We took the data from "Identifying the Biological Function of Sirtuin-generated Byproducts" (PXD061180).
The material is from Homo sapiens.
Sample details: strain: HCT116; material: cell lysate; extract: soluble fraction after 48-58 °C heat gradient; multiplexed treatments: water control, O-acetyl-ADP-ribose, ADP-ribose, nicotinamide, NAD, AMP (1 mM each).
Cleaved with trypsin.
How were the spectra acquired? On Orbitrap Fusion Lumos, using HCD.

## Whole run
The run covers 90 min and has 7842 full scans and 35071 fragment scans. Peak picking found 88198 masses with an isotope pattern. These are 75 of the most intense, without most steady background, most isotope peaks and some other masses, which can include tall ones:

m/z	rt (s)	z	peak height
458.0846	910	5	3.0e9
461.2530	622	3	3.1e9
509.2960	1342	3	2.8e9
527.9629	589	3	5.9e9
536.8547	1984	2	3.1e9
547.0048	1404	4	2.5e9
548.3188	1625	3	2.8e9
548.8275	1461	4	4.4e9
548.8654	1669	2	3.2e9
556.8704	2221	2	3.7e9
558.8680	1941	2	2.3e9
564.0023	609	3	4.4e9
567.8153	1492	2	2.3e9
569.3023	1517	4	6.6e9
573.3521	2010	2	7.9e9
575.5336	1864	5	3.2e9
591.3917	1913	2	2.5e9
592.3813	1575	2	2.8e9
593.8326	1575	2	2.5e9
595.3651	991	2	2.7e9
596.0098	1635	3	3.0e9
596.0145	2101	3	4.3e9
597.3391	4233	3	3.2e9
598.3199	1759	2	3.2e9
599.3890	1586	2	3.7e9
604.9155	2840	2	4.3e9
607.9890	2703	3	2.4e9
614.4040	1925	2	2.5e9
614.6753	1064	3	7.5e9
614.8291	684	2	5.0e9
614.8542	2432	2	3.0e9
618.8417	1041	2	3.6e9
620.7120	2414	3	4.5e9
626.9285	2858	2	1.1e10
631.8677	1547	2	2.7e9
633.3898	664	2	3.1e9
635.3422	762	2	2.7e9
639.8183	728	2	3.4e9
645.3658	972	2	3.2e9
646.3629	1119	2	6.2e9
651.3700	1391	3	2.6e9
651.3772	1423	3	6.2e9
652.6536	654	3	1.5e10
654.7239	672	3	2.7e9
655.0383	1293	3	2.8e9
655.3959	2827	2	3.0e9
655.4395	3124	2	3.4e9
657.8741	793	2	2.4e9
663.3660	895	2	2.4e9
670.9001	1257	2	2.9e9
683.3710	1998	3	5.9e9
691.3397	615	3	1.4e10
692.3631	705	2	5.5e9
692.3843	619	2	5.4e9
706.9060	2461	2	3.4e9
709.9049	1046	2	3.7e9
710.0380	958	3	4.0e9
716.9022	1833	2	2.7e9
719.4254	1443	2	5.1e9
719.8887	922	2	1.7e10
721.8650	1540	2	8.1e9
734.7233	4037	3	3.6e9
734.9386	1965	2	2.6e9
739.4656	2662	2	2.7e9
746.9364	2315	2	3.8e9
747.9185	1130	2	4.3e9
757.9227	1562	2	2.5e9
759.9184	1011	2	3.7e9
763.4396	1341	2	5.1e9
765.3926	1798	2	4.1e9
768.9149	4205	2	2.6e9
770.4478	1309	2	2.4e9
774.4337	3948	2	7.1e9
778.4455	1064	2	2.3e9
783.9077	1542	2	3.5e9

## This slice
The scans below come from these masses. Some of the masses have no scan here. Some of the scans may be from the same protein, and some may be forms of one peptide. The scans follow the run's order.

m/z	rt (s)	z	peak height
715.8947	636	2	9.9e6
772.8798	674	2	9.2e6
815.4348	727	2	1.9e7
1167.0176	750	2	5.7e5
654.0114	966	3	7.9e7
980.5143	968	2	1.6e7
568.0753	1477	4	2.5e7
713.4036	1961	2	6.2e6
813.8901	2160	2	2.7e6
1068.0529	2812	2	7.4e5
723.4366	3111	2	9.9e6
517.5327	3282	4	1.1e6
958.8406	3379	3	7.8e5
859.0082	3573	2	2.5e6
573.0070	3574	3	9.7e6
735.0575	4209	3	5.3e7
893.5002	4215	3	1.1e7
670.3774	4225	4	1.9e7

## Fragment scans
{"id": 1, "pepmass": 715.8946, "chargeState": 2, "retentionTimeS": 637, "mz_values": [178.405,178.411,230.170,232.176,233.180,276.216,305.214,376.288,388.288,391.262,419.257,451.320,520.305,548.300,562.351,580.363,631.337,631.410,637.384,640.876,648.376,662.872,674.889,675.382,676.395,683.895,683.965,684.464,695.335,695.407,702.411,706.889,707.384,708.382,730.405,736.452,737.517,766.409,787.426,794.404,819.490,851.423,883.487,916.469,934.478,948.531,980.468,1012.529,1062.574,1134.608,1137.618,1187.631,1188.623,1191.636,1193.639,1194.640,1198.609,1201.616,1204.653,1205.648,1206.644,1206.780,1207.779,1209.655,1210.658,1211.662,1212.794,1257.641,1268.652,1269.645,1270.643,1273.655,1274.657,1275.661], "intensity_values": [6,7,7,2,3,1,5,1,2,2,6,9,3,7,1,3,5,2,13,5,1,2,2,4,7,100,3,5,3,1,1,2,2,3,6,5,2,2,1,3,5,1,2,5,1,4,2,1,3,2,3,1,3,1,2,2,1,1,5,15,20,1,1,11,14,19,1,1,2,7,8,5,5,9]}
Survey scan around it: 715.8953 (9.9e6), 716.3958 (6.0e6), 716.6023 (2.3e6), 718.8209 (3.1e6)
Fragment matches: 451.320 y1 +K(+304.21); 580.363 y2 +E; 637.384 y3 +G; 736.452 y4 +V; 883.487 y5 +M(+15.99); 1012.529 y6 +E; 419.257 b1 +(+304.21)-N; 548.300 b2 +E; 695.335 b3 +M(+15.99); 794.404 b4 +V; 851.423 b5 +G; 980.468 b6 +E; 562.351 y2-H2O; 819.490 y5-CH4SO; 948.531 y6-CH4SO; 631.337 b3-CH4SO; 730.405 b4-CH4SO; 787.426 b5-CH4SO; 916.469 b6-CH4SO; 391.262 a1; 520.305 a2; 766.409 a4; 683.895 precursor-CH4SO++; 706.889 precursor-H2O++; 707.384 precursor-NH3++; 305.214 tag ion
What it could be:
  (+304.21)-NEM(+15.99)VGEK(+304.21): secure
From: Histidine--tRNA ligase, cytoplasmic (HARS1, P12081)

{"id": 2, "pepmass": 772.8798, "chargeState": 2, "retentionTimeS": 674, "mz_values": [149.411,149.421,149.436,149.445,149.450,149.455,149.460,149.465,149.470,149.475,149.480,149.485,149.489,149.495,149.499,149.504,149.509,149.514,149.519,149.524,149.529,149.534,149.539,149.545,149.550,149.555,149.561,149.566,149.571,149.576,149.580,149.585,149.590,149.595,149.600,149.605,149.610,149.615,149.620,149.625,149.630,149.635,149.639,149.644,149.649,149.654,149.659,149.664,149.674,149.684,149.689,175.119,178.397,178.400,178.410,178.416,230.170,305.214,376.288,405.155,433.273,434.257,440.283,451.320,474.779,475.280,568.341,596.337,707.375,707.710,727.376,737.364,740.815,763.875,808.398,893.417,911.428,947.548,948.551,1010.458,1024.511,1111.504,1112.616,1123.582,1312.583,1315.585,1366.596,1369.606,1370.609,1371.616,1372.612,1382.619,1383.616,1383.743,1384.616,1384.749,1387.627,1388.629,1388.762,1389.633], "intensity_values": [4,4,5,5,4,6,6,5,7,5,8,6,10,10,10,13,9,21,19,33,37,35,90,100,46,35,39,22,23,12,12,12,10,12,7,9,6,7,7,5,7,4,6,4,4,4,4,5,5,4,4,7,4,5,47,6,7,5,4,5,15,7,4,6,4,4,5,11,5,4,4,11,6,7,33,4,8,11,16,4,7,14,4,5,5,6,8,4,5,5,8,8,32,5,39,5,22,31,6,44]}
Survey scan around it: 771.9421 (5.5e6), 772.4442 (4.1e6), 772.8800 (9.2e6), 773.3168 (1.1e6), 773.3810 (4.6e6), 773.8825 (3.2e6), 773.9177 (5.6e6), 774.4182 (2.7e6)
Fragment matches: 175.119 y1 +R; 808.398 y7; 1010.458 y9 +SD; 1111.504 y10 +T; 434.257 b1 +(+304.21)-E; 737.364 b4 +TSD; 911.428 b6 +SS; 1024.511 b7 +L; 1123.582 b8 +V; 405.155 y3-NH3; 893.417 b6-H2O; 763.875 precursor-H2O++; 305.214 tag ion
What it could be:
  (+304.21)-ETSDSSLVC(+57.02)SR: probable
From: EGF domain-specific O-linked N-acetylglucosamine transferase (EOGT, Q5NDL2)

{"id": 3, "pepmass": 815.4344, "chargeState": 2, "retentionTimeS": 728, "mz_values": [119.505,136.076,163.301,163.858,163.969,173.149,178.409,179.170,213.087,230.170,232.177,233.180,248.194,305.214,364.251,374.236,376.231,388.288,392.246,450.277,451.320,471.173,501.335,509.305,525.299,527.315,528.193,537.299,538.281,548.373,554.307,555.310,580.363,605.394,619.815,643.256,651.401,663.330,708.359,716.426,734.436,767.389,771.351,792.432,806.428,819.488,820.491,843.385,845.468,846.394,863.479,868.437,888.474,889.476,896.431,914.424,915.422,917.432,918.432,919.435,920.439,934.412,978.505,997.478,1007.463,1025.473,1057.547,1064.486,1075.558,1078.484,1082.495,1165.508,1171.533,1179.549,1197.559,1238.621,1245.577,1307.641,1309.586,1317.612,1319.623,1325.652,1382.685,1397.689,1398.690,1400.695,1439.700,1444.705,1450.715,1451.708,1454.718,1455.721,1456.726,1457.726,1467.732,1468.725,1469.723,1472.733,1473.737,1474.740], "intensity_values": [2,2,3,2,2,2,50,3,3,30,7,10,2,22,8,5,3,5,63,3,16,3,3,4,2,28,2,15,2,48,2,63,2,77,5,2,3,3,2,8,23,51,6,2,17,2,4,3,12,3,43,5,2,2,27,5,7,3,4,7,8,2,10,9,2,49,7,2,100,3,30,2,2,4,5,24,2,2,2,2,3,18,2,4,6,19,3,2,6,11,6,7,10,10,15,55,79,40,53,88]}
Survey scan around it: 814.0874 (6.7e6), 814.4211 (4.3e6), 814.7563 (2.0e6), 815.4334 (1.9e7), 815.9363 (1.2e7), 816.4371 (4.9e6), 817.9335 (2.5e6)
Fragment matches: 451.320 y1 +K(+304.21); 548.373 y2 +P; 605.394 y3 +G; 734.436 y4 +E; 863.479 y5 +E; 978.505 y6 +D; 1075.558 y7 +P; 538.281 y7++; 1238.621 y8 +Y; 619.815 y8++; 392.246 b1 +(+304.21)-S; 555.310 b2 +Y; 767.389 b4 +PD; 896.431 b5 +E; 1025.473 b6 +E; 1082.495 b7 +G; 1179.549 b8 +P; 716.426 y4-H2O; 845.468 y5-H2O; 1057.547 y7-H2O; 537.299 b2-H2O; 1007.463 b6-H2O; 1064.486 b7-H2O; 364.251 a1; 527.315 a2; 868.437 a5; 997.478 a6; 806.428 precursor-H2O++; 213.087 int(PD); 471.173 int(PDEE); 528.193 int(PDEEG); 136.076 imm(Y); 305.214 tag ion
What it could be:
  (+304.21)-SYPDEEGPK(+304.21): secure
From: Procollagen galactosyltransferase 1 (COLGALT1, Q8NBJ5)

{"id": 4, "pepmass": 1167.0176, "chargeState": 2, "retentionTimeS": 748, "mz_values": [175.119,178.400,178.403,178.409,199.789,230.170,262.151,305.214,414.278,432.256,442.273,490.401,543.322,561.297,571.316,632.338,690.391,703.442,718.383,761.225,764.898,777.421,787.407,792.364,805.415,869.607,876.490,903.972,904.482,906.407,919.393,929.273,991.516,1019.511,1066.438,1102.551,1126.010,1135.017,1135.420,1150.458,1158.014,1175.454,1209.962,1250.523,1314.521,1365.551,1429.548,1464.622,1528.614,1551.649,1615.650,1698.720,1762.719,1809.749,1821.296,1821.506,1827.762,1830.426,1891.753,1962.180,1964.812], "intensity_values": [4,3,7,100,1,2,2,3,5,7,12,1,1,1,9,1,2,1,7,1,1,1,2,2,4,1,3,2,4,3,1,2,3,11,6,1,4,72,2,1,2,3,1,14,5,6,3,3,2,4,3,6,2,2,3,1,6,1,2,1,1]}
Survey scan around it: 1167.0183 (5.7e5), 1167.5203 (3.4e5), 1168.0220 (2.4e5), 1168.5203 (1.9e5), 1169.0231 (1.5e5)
Fragment matches: 175.119 y1 +R; 262.151 y2 +S; 432.256 y4 +AV; 561.297 y5 +E; 632.338 y6 +A; 792.364 y7 +C(+57.02); 906.407 y9 +GG; 1066.438 y10 +C(+57.02); 1314.521 y12 +M(+15.99)T; 1429.548 y13 +D; 1528.614 y14 +V; 1615.650 y15 +S; 1762.719 y16 +F; 1891.753 y17 +E; 442.273 b1 +(+304.21)-H; 571.316 b2 +E; 718.383 b3 +F; 805.415 b4 +S; 904.482 b5 +V; 1019.511 b6 +D; 1150.458 y11-NH3; 1250.523 y12-CH4SO; 1365.551 y13-CH4SO; 1464.622 y14-CH4SO; 1551.649 y15-CH4SO; 1698.720 y16-CH4SO; 1827.762 y17-CH4SO; 787.407 b4-H2O; 1102.551 b7-CH4SO; 414.278 a1; 543.322 a2; 690.391 a3; 777.421 a4; 876.490 a5; 991.516 a6; 1135.017 precursor-CH4SO++; 1158.014 precursor-H2O++; 305.214 tag ion
What it could be:
  (+304.21)-HEFSVDM(+15.99)TC(+57.02)GGC(+57.02)AEAVSR: secure
From: Copper transport protein ATOX1 (ATOX1, O00244)

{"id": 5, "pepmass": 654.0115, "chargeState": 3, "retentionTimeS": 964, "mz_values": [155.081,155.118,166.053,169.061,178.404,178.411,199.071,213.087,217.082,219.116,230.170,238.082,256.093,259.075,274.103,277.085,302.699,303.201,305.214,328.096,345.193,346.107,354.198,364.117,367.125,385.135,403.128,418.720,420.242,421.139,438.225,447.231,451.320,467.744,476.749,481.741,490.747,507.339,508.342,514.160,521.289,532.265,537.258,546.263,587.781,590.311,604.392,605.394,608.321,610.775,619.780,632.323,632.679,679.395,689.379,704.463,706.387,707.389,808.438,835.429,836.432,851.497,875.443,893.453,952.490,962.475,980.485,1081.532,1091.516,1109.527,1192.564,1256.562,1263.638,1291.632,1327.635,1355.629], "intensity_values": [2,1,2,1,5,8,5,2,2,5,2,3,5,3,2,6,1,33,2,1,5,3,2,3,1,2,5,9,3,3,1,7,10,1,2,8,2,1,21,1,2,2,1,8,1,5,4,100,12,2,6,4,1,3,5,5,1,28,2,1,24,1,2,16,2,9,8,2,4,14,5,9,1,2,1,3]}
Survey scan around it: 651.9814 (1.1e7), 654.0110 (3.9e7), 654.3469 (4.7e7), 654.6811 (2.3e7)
Fragment matches: 451.320 y1 +K(+304.21); 508.342 y2 +G; 605.394 y3 +P; 303.201 y3++; 704.463 y4 +V; 851.497 y5 +M(+15.99); 420.242 b1 +(+304.21)-D; 521.289 b2 +T; 608.321 b3 +S; 707.389 b4 +V; 836.432 b5 +E; 893.453 b6 +G; 980.485 b7 +S; 1109.527 b8 +E; 1256.562 b9 +M(+15.99); 1355.629 b10 +V; 590.311 b3-H2O; 689.379 b4-H2O; 875.443 b6-H2O; 962.475 b7-H2O; 1091.516 b8-H2O; 1192.564 b9-CH4SO; 1291.632 b10-CH4SO; 679.395 a4; 808.438 a5; 952.490 a7; 1081.532 a8; 1327.635 a10; 632.679 precursor-CH4SO+++; 155.081 int(PG); 199.071 int(SE-H2O); 217.082 int(SE); 256.093 int(EGS-H2O); 259.075 int(EM(+15.99)-H2O); 274.103 int(EGS); 277.085 int(EM(+15.99)); 346.107 int(SEM(+15.99)-H2O); 364.117 int(SEM(+15.99)); 421.139 int(GSEM(+15.99)); 305.214 tag ion
What it could be:
  (+304.21)-DTSVEGSEM(+15.99)VPGK(+304.21): secure
From: Regulator of chromosome condensation (RCC1, P18754)

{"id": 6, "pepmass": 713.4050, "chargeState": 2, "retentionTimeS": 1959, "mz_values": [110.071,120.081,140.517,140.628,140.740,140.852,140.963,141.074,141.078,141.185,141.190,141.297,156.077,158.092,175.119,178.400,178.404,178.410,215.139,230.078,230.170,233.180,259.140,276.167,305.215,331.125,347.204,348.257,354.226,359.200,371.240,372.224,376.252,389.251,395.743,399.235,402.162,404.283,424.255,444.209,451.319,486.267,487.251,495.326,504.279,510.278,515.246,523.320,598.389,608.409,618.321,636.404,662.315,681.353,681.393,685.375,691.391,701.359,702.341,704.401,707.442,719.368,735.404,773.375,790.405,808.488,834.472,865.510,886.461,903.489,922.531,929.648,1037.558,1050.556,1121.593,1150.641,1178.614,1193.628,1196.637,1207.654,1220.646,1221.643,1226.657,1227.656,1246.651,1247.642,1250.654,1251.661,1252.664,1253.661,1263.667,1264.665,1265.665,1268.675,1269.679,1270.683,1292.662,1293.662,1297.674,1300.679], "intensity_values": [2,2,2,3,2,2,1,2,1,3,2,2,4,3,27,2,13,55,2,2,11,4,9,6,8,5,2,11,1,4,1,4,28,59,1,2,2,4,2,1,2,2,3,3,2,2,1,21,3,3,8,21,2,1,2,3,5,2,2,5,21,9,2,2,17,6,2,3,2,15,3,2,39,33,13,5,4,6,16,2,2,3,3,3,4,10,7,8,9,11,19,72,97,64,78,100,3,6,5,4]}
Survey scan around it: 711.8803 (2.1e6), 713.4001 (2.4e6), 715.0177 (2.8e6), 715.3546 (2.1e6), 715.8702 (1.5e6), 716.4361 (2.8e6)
Fragment matches: 175.119 y1 +R; 276.167 y2 +T; 389.251 y3 +I; 504.279 y4 +D; 618.321 y6 +GG; 719.368 y7 +T; 790.405 y8 +A; 903.489 y9 +L; 1050.556 y10 +F; 376.252 b1 +(+304.21)-A; 523.320 b2 +F; 636.404 b3 +L; 707.442 b4 +A; 808.488 b5 +T; 865.510 b6 +G; 922.531 b7 +G; 1037.558 b8 +D; 1150.641 b9 +I; 158.092 y1-NH3; 259.140 y2-NH3; 371.240 y3-H2O; 372.224 y3-NH3; 486.267 y4-H2O; 487.251 y4-NH3; 701.359 y7-H2O; 702.341 y7-NH3; 773.375 y8-NH3; 886.461 y9-NH3; 348.257 a1; 495.326 a2; 608.409 a3; 704.401 precursor-H2O++; 230.078 int(GGD); 331.125 int(TGGD); 120.081 imm(F); 305.215 tag ion
What it could be:
  (+304.21)-AFLATGGDITR: secure
From: Serine/threonine-protein kinase OSR1 (OXSR1, O95747)

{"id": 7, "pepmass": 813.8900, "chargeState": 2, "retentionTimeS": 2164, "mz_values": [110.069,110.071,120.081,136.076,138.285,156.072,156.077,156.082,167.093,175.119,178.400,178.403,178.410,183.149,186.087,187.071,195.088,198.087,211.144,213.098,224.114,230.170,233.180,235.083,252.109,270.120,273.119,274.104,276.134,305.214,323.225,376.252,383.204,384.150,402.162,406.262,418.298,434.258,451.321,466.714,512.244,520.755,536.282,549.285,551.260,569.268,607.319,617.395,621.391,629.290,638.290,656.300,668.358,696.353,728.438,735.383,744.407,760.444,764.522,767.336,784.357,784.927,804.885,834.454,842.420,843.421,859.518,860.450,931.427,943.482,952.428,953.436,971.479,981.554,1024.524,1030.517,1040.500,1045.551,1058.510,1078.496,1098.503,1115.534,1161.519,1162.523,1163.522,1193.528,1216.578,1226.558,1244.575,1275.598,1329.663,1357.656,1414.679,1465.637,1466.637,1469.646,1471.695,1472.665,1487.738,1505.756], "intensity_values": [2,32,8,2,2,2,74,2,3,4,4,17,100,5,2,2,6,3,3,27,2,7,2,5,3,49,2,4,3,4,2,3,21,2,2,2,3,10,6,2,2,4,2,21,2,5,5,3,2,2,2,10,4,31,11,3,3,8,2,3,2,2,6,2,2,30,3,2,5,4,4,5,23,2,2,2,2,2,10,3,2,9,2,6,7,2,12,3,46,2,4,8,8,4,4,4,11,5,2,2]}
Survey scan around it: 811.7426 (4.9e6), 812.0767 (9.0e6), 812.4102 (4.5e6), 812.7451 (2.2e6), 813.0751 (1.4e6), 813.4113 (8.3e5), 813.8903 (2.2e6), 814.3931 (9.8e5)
Fragment matches: 156.077 y1 +H; 213.098 y2 +G; 270.120 y3 +G; 383.204 y4 +I; 512.244 y5 +E; 569.268 y6 +G; 656.300 y7 +S; 784.357 y8 +Q; 931.427 y9 +F; 1078.496 y10 +F; 1193.528 y11 +D; 434.258 b1 +(+304.21)-E; 549.285 b2 +D; 696.353 b3 +F; 843.421 b4 +F; 971.479 b5 +Q; 1058.510 b6 +S; 1115.534 b7 +G; 1244.575 b8 +E; 1357.656 b9 +I; 1414.679 b10 +G; 1471.695 b11 +G; 195.088 y2-H2O; 252.109 y3-H2O; 551.260 y6-H2O; 276.134 y6-H2O++; 638.290 y7-H2O; 767.336 y8-NH3; 1040.500 b6-H2O; 1098.503 b7-NH3; 1226.558 b8-H2O; 406.262 a1; 668.358 a3; 943.482 a5; 1030.517 a6; 1216.578 a8; 1329.663 a9; 804.885 precursor-H2O++; 187.071 int(GE); 273.119 int(QSG); 274.104 int(SGE); 402.162 int(QSGE); 110.071 imm(H); 120.081 imm(F); 305.214 tag ion
What it could be:
  (+304.21)-EDFFQSGEIGGH: secure
From: EGF domain-specific O-linked N-acetylglucosamine transferase (EOGT, Q5NDL2)

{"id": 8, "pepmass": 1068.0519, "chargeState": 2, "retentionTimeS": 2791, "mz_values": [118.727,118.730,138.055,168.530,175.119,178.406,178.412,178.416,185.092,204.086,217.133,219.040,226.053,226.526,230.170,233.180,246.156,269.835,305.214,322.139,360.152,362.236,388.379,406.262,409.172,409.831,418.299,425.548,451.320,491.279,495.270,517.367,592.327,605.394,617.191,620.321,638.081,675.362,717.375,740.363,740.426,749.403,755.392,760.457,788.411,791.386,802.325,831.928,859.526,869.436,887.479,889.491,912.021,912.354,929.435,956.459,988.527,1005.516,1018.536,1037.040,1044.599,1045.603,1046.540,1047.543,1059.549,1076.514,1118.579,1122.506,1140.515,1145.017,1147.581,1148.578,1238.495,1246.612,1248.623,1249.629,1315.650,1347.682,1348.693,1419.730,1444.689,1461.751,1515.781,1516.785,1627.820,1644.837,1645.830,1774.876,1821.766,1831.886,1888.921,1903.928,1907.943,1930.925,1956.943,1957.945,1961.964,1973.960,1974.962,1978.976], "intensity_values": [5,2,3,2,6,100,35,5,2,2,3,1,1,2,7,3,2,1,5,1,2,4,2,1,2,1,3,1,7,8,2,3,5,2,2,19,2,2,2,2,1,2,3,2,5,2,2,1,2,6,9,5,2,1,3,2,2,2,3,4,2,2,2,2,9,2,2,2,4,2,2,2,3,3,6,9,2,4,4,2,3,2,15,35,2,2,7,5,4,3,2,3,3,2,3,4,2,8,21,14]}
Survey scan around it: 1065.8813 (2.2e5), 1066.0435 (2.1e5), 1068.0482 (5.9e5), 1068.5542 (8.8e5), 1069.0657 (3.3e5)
Fragment matches: 175.119 y1 +R; 246.156 y2 +A; 675.362 y6; 889.491 y8 +TL; 1018.536 y9 +E; 1147.581 y10 +E; 1248.623 y11 +T; 1515.781 y14 +PAV; 1644.837 y15 +E; 362.236 b1 +(+304.21)-G; 491.279 b2 +E; 620.321 b3 +E; 717.375 b4 +P; 788.411 b5 +A; 887.479 b6 +V; 988.527 b7 +T; 1246.612 b9 +EE; 592.327 a3; 305.214 tag ion; 1148.578 y10 isotope
What it could be:
  (+304.21)-GEEPAVTEETLC(+57.02)VGLAR: secure
From: Diphthine methyl ester synthase (DPH5, Q9H2P9)

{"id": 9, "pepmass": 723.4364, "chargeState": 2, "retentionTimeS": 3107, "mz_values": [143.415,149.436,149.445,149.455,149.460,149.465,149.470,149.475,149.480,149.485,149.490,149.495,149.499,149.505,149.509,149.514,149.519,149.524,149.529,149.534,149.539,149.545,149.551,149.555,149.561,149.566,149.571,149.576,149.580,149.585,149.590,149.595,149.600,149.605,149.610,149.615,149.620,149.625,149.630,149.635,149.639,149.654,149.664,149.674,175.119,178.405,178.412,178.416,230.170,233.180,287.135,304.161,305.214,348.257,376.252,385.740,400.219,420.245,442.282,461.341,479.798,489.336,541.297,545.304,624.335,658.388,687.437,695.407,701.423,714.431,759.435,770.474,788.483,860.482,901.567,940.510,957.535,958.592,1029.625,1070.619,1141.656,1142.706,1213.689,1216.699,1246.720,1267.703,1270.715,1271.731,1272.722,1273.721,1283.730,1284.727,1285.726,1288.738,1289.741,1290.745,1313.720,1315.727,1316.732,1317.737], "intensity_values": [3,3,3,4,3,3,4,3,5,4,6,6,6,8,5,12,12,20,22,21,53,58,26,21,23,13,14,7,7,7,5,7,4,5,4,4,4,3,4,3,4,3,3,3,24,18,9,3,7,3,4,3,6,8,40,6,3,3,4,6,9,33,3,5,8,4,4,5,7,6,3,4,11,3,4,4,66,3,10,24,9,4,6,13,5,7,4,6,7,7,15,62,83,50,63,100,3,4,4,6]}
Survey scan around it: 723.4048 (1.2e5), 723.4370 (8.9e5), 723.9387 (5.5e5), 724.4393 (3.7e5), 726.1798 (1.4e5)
Fragment matches: 175.119 y1 +R; 304.161 y2 +E; 545.304 y5 +GAL; 658.388 y6 +L; 759.435 y7 +T; 860.482 y8 +T; 957.535 y9 +P; 1070.619 y10 +L; 376.252 b1 +(+304.21)-A; 489.336 b2 +L; 687.437 b4 +PT; 788.483 b5 +T; 901.567 b6 +L; 958.592 b7 +G; 1029.625 b8 +A; 1142.706 b9 +L; 287.135 y2-NH3; 400.219 y3-NH3; 940.510 y9-NH3; 770.474 b5-H2O; 348.257 a1; 461.341 a2; 714.431 precursor-H2O++; 541.297 int(PTTLGA); 305.214 tag ion
What it could be:
  (+304.21)-ALPTTLGALER: secure
From: Procollagen galactosyltransferase 1 (COLGALT1, Q8NBJ5)

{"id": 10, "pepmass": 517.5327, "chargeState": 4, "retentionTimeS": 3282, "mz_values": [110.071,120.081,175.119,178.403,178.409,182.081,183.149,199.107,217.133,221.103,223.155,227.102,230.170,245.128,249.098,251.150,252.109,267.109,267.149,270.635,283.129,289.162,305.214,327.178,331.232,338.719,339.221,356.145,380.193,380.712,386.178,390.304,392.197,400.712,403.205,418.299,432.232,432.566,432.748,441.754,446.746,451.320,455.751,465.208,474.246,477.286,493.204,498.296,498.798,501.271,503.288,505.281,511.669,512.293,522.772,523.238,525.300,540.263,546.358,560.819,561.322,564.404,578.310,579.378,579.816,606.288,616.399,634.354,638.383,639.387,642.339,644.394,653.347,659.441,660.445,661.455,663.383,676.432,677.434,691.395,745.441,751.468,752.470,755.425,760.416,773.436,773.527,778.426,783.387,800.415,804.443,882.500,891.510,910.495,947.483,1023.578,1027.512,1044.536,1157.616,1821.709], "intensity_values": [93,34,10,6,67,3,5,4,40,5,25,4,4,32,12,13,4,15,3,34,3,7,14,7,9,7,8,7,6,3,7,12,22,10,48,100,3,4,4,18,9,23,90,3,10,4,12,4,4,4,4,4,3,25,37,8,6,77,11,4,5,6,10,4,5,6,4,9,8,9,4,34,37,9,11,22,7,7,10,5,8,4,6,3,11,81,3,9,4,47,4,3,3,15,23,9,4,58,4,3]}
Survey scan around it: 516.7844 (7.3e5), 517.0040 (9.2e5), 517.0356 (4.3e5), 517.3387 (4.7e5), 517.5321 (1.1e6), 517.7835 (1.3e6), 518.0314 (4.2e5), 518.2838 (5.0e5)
Fragment matches: 175.119 y1 +R; 289.162 y2 +N; 403.205 y3 +N; 540.263 y4 +H; 270.635 y4++; 653.347 y5 +L; 327.178 y5++; 800.415 y6 +F; 400.712 y6++; 947.483 y7 +F; 474.246 y7++; 1044.536 y8 +P; 522.772 y8++; 1157.616 y9 +I; 432.232 y10+++ +H; 418.299 b1 +(+304.21)-L; 644.394 b3 +PE; 773.436 b4 +E; 910.495 b5 +H; 455.751 b5++; 1023.578 b6 +I; 512.293 b6++; 560.819 b7++ +P; 634.354 b8++ +F; 386.178 y3-NH3; 523.238 y4-NH3; 783.387 y6-NH3; 392.197 y6-NH3++; 1027.512 y8-NH3; 755.425 b4-H2O; 446.746 b5-H2O++; 503.288 b6-H2O++; 390.304 a1; 616.399 a3; 745.441 a4; 882.500 a5; 199.107 int(PE-CO); 217.133 int(PF-CO); 223.155 int(HI-CO); 227.102 int(PE); 245.128 int(PF); 249.098 int(EH-H2O); 251.150 int(HI); 252.109 int(HN); 267.109 int(EH); 356.145 int(PEE); 380.193 int(EHI); 493.204 int(PEEH); 505.281 int(IPFF); 606.288 int(PEEHI); 642.339 int(PFFLH); 110.071 imm(H); 120.081 imm(F); 305.214 tag ion; 432.566 y10+++ isotope; 561.322 b7++ isotope
What it could be:
  (+304.21)-LPEEHIPFFLHNNR: secure
From: EGF domain-specific O-linked N-acetylglucosamine transferase (EOGT, Q5NDL2)

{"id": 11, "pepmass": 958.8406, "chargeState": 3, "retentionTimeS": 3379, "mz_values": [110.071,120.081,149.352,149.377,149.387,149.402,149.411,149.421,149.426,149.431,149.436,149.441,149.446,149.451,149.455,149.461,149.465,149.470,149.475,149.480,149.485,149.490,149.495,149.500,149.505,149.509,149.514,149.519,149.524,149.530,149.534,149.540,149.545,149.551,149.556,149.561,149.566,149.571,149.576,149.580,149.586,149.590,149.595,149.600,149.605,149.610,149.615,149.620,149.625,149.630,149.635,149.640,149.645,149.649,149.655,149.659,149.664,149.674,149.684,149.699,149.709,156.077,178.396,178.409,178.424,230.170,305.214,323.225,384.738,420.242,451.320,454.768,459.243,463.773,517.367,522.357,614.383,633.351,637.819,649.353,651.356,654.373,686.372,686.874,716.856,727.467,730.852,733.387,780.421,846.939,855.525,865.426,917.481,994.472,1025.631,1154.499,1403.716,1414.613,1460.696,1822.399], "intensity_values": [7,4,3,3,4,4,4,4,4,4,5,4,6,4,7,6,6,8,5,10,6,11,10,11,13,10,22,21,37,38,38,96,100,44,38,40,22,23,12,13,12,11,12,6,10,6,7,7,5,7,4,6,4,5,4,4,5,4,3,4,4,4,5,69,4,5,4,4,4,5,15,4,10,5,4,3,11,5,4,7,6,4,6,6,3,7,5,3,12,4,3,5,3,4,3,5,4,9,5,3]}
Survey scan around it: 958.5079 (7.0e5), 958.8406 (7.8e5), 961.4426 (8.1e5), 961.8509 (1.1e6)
Fragment matches: 451.320 y1 +K(+304.21); 614.383 y2 +Y; 727.467 y3 +L; 855.525 y4 +Q; 1025.631 y6 +GL; 517.367 b2 +(+304.21)-VI; 384.738 b4++ +HN; 463.773 b6++ +AS; 454.768 b6-H2O++; 110.071 imm(H); 305.214 tag ion
What it could be:
  (+304.21)-VIHNASIM(+15.99)N(+0.98)AVGC(+57.02)C(+57.02)GLQLYK(+304.21) at M+1: outside chance
From: Diphthine methyl ester synthase (DPH5, Q9H2P9), if the peptide is right

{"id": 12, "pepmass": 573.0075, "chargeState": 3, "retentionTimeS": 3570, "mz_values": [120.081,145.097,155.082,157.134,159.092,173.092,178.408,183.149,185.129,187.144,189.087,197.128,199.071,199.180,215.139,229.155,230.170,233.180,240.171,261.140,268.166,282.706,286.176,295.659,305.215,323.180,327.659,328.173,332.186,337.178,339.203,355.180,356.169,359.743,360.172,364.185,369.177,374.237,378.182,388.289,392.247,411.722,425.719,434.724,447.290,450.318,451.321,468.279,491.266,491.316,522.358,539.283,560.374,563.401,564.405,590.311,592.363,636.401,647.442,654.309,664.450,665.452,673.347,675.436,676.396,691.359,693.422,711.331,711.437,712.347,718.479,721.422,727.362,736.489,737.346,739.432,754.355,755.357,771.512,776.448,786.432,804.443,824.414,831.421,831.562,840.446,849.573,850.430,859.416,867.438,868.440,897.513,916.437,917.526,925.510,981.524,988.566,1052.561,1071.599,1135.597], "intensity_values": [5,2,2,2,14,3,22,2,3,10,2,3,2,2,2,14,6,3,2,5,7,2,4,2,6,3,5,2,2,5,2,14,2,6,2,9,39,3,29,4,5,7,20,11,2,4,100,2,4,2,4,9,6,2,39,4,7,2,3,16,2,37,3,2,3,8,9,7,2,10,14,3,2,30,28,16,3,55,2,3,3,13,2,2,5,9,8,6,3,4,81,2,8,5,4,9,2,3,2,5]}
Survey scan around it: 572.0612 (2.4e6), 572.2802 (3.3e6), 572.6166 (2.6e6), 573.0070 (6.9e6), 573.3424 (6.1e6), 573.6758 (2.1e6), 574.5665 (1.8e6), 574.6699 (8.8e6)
Fragment matches: 451.321 y1 +K(+304.21); 564.405 y2 +L; 282.706 y2++; 665.452 y3 +T; 736.489 y4 +A; 849.573 y5 +L; 392.247 b1 +(+304.21)-S; 539.283 b2 +M(+15.99); 654.309 b3 +D; 755.357 b4 +T; 868.440 b5 +L; 981.524 b6 +L; 1052.561 b7 +A; 647.442 y3-H2O; 718.479 y4-H2O; 359.743 y4-H2O++; 831.562 y5-H2O; 590.311 b3-CH4SO; 691.359 b4-CH4SO; 737.346 b4-H2O; 804.443 b5-CH4SO; 850.430 b5-H2O; 917.526 b6-CH4SO; 988.566 b7-CH4SO; 1135.597 b8-H2O; 727.362 a4; 840.446 a5; 145.097 int(AT-CO); 155.082 int(AT-H2O); 157.134 int(LA-CO); 173.092 int(AT); 185.129 int(LA); 187.144 int(TL-CO); 197.128 int(TL-H2O); 215.139 int(TL); 268.166 int(LAT-H2O); 286.176 int(LAT); 305.215 tag ion
What it could be:
  (+304.21)-SM(+15.99)DTLLATLK(+304.21): secure
From: Copper transport protein ATOX1 (ATOX1, O00244)

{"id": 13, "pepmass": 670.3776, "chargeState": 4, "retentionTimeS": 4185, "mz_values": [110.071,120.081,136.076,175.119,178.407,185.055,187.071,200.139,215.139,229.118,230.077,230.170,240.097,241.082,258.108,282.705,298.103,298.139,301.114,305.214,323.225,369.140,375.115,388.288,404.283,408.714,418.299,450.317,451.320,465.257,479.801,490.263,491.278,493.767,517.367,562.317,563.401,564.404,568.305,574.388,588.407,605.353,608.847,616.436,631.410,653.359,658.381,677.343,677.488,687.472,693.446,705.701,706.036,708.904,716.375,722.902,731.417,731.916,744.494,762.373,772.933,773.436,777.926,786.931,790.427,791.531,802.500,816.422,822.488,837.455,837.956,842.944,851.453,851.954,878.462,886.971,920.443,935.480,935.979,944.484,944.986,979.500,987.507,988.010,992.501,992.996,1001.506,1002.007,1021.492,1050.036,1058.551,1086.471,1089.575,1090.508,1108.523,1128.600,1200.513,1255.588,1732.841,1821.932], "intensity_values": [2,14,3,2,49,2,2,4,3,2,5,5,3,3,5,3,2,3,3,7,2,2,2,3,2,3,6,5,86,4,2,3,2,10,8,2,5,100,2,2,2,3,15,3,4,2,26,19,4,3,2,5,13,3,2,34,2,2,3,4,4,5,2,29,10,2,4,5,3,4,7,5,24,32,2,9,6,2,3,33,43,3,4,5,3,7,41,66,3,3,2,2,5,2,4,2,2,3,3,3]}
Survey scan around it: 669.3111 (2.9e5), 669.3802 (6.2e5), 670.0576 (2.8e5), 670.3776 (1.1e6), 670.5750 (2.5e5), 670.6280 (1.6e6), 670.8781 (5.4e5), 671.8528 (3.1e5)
Fragment matches: 451.320 y1 +K(+304.21); 564.404 y2 +L; 282.705 y2++; 677.488 y3 +I; 791.531 y4 +N; 418.299 b1 +(+304.21)-L; 517.367 b2 +V; 616.436 b3 +V; 687.472 b4 +A; 802.500 b5 +D; 479.801 b6++ +R; 608.847 b8++ +EE; 658.381 b9++ +V; 722.902 b10++ +E; 786.931 b11++ +Q; 851.453 b12++ +E; 886.971 b13++ +A; 944.484 b14++ +D; 1001.506 b15++ +N; 987.507 y14-H2O++; 777.926 b11-H2O++; 842.944 b12-NH3++; 878.462 b13-NH3++; 935.480 b14-H2O++; 935.979 b14-NH3++; 992.501 b15-H2O++; 992.996 b15-NH3++; 187.071 int(AD); 229.118 int(EV); 230.077 int(DN); 240.097 int(EQ-H2O); 258.108 int(EQ); 301.114 int(ADN); 305.214 tag ion; 851.954 b12++ isotope; 944.986 b14++ isotope; 988.010 y14-H2O++ isotope; 1002.007 b15++ isotope
What it could be:
  (+304.21)-LVVADREEVEQEADNILK(+304.21): secure
From: Diphthine methyl ester synthase (DPH5, Q9H2P9)

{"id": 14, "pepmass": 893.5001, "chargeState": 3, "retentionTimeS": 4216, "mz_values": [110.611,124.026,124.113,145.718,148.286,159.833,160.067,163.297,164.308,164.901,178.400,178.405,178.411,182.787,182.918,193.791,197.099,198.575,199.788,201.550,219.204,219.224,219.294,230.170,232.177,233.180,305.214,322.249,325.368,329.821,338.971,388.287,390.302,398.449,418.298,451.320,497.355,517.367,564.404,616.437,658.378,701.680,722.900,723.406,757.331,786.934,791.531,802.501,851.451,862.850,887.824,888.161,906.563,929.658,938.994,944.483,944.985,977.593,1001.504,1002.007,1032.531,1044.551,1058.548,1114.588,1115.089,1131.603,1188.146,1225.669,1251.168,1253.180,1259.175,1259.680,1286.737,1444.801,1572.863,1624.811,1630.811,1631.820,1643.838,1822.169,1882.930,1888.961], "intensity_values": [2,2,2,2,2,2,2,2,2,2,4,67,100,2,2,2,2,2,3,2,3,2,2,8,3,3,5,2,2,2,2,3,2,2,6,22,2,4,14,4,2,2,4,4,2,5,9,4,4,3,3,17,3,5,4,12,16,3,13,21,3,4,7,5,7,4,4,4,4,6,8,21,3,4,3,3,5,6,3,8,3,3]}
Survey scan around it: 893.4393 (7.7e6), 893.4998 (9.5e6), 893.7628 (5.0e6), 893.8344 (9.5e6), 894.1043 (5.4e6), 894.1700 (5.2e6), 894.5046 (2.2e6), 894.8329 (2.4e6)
Same neutral mass as scan 13, at another charge. The peaks in common include scan 13's b10++, b11++, b12++, b14++, b15++, y1, y2 and y4.
Fragment matches: 451.320 y1 +K(+304.21); 564.404 y2 +L; 791.531 y4 +NI; 906.563 y5 +D; 977.593 y6 +A; 938.994 y13++; 418.298 b1 +(+304.21)-L; 517.367 b2 +V; 616.437 b3 +V; 802.501 b5 +AD; 658.378 b9++; 1444.801 b10 +E; 722.900 b10++; 1572.863 b11 +Q; 786.934 b11++; 851.451 b12++ +E; 944.483 b14++ +AD; 1001.504 b15++ +N; 1114.588 b17++ +IL; 390.302 a1; 887.824 precursor-NH3+++; 305.214 tag ion; 723.406 b10++ isotope; 944.985 b14++ isotope; 1002.007 b15++ isotope; 1115.089 b17++ isotope
What it could be:
  (+304.21)-LVVADREEVEQEADNILK(+304.21): secure
From: Diphthine methyl ester synthase (DPH5, Q9H2P9)

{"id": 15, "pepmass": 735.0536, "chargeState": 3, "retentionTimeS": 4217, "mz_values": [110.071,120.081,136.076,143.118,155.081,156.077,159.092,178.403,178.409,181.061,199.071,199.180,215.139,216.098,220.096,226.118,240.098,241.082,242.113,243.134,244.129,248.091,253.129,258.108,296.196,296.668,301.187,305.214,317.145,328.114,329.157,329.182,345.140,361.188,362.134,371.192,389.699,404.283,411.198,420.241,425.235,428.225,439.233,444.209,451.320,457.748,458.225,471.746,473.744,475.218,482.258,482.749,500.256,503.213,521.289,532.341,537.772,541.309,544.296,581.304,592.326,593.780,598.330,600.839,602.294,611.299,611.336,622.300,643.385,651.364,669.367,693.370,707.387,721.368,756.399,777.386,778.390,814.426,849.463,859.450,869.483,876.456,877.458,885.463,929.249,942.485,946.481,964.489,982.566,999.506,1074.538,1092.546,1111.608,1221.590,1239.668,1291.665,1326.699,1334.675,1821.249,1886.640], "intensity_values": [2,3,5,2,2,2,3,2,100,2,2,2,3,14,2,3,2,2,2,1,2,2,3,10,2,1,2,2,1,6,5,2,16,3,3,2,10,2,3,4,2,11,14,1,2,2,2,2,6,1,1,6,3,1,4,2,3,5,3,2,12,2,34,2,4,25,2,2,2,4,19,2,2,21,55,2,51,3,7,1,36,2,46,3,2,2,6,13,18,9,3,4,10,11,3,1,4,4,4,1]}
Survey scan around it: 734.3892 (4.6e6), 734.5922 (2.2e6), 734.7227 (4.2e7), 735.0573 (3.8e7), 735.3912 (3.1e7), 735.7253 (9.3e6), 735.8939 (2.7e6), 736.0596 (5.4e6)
Fragment matches: 329.157 y3 +D(-18.01)GR; 428.225 y4 +V; 541.309 y5 +L; 598.330 y6 +G; 669.367 y7 +A; 756.399 y8 +S; 869.483 y9 +I; 982.566 y10 +L; 1111.608 y11 +E; 1239.668 y12 +Q; 1326.699 y13 +S; 420.241 b1 +(+304.21)-D; 521.289 b2 +T; 592.326 b3 +A; 721.368 b4 +E; 778.390 b5 +G; 877.458 b6 +V; 964.489 b7 +S; 1092.546 b8 +Q; 1221.590 b9 +E; 1334.675 b10 +L; 156.077 y3-H2O++; 411.198 y4-NH3; 581.304 y6-NH3; 611.336 y12-H2O++; 859.450 b6-H2O; 946.481 b7-H2O; 1074.538 b8-H2O; 693.370 a4; 849.463 a6; 215.139 int(EL-CO); 216.098 int(SQ); 226.118 int(GVS-H2O); 240.098 int(QE-H2O); 243.134 int(EL); 244.129 int(GVS); 258.108 int(QE); 329.182 int(ISAG); 345.140 int(SQE); 371.192 int(QEL); 444.209 int(VSQE); 458.225 int(SQEL); 305.214 tag ion
What it could be:
  (+304.21)-DTAEGVSQELISAGLVD(-18.01)GR: probable
From: Serine/threonine-protein kinase OSR1 (OXSR1, O95747)

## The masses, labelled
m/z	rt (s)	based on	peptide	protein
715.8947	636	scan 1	(+304.21)-NEM(+15.99)VGEK(+304.21)	HARS1
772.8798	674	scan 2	(+304.21)-ETSDSSLVC(+57.02)SR	EOGT
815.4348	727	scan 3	(+304.21)-SYPDEEGPK(+304.21)	COLGALT1
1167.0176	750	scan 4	(+304.21)-HEFSVDM(+15.99)TC(+57.02)GGC(+57.02)AEAVSR	ATOX1
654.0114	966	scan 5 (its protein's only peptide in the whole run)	(+304.21)-DTSVEGSEM(+15.99)VPGK(+304.21)	RCC1 (rests on one peptide)
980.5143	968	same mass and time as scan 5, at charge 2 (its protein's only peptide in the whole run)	(+304.21)-DTSVEGSEM(+15.99)VPGK(+304.21)	RCC1 (rests on one peptide)
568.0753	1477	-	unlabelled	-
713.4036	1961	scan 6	(+304.21)-AFLATGGDITR	OXSR1
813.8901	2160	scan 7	(+304.21)-EDFFQSGEIGGH	EOGT
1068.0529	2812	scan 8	(+304.21)-GEEPAVTEETLC(+57.02)VGLAR	DPH5
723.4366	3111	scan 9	(+304.21)-ALPTTLGALER	COLGALT1
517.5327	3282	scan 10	(+304.21)-LPEEHIPFFLHNNR	EOGT
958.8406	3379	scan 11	(+304.21)-VIHNASIM(+15.99)N(+0.98)AVGC(+57.02)C(+57.02)GLQLYK(+304.21) at M+1 (only a guess)	DPH5, if the peptide is right
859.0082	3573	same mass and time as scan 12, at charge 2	(+304.21)-SM(+15.99)DTLLATLK(+304.21)	ATOX1
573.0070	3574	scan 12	(+304.21)-SM(+15.99)DTLLATLK(+304.21)	ATOX1
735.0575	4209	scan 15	(+304.21)-DTAEGVSQELISAGLVD(-18.01)GR	OXSR1
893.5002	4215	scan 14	(+304.21)-LVVADREEVEQEADNILK(+304.21)	DPH5
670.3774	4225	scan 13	(+304.21)-LVVADREEVEQEADNILK(+304.21)	DPH5

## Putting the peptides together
- Scans 2, 7 and 10: 3 peptides of EGF domain-specific O-linked N-acetylglucosamine transferase (EOGT, Q5NDL2). These scans cover residues 42-55, 139-149 and 175-186 of its 527 residues.
- Scans 3 and 9: 2 peptides of Procollagen galactosyltransferase 1 (COLGALT1, Q8NBJ5). These scans cover residues 66-76 and 125-133 of its 622 residues.
- Scans 4 and 12: 2 peptides of Copper transport protein ATOX1 (ATOX1, O00244). These scans cover residues 4-21 and 47-56 of its 68 residues.
- Scans 6 and 15: 2 peptides of Serine/threonine-protein kinase OSR1 (OXSR1, O95747). These scans cover residues 169-179 and 459-477 of its 527 residues.
- Scans 8, 13 and 14: 2 peptides of Diphthine methyl ester synthase (DPH5, Q9H2P9). These scans cover residues 53-70 and 208-224 of its 285 residues. Scan 11 may belong here too.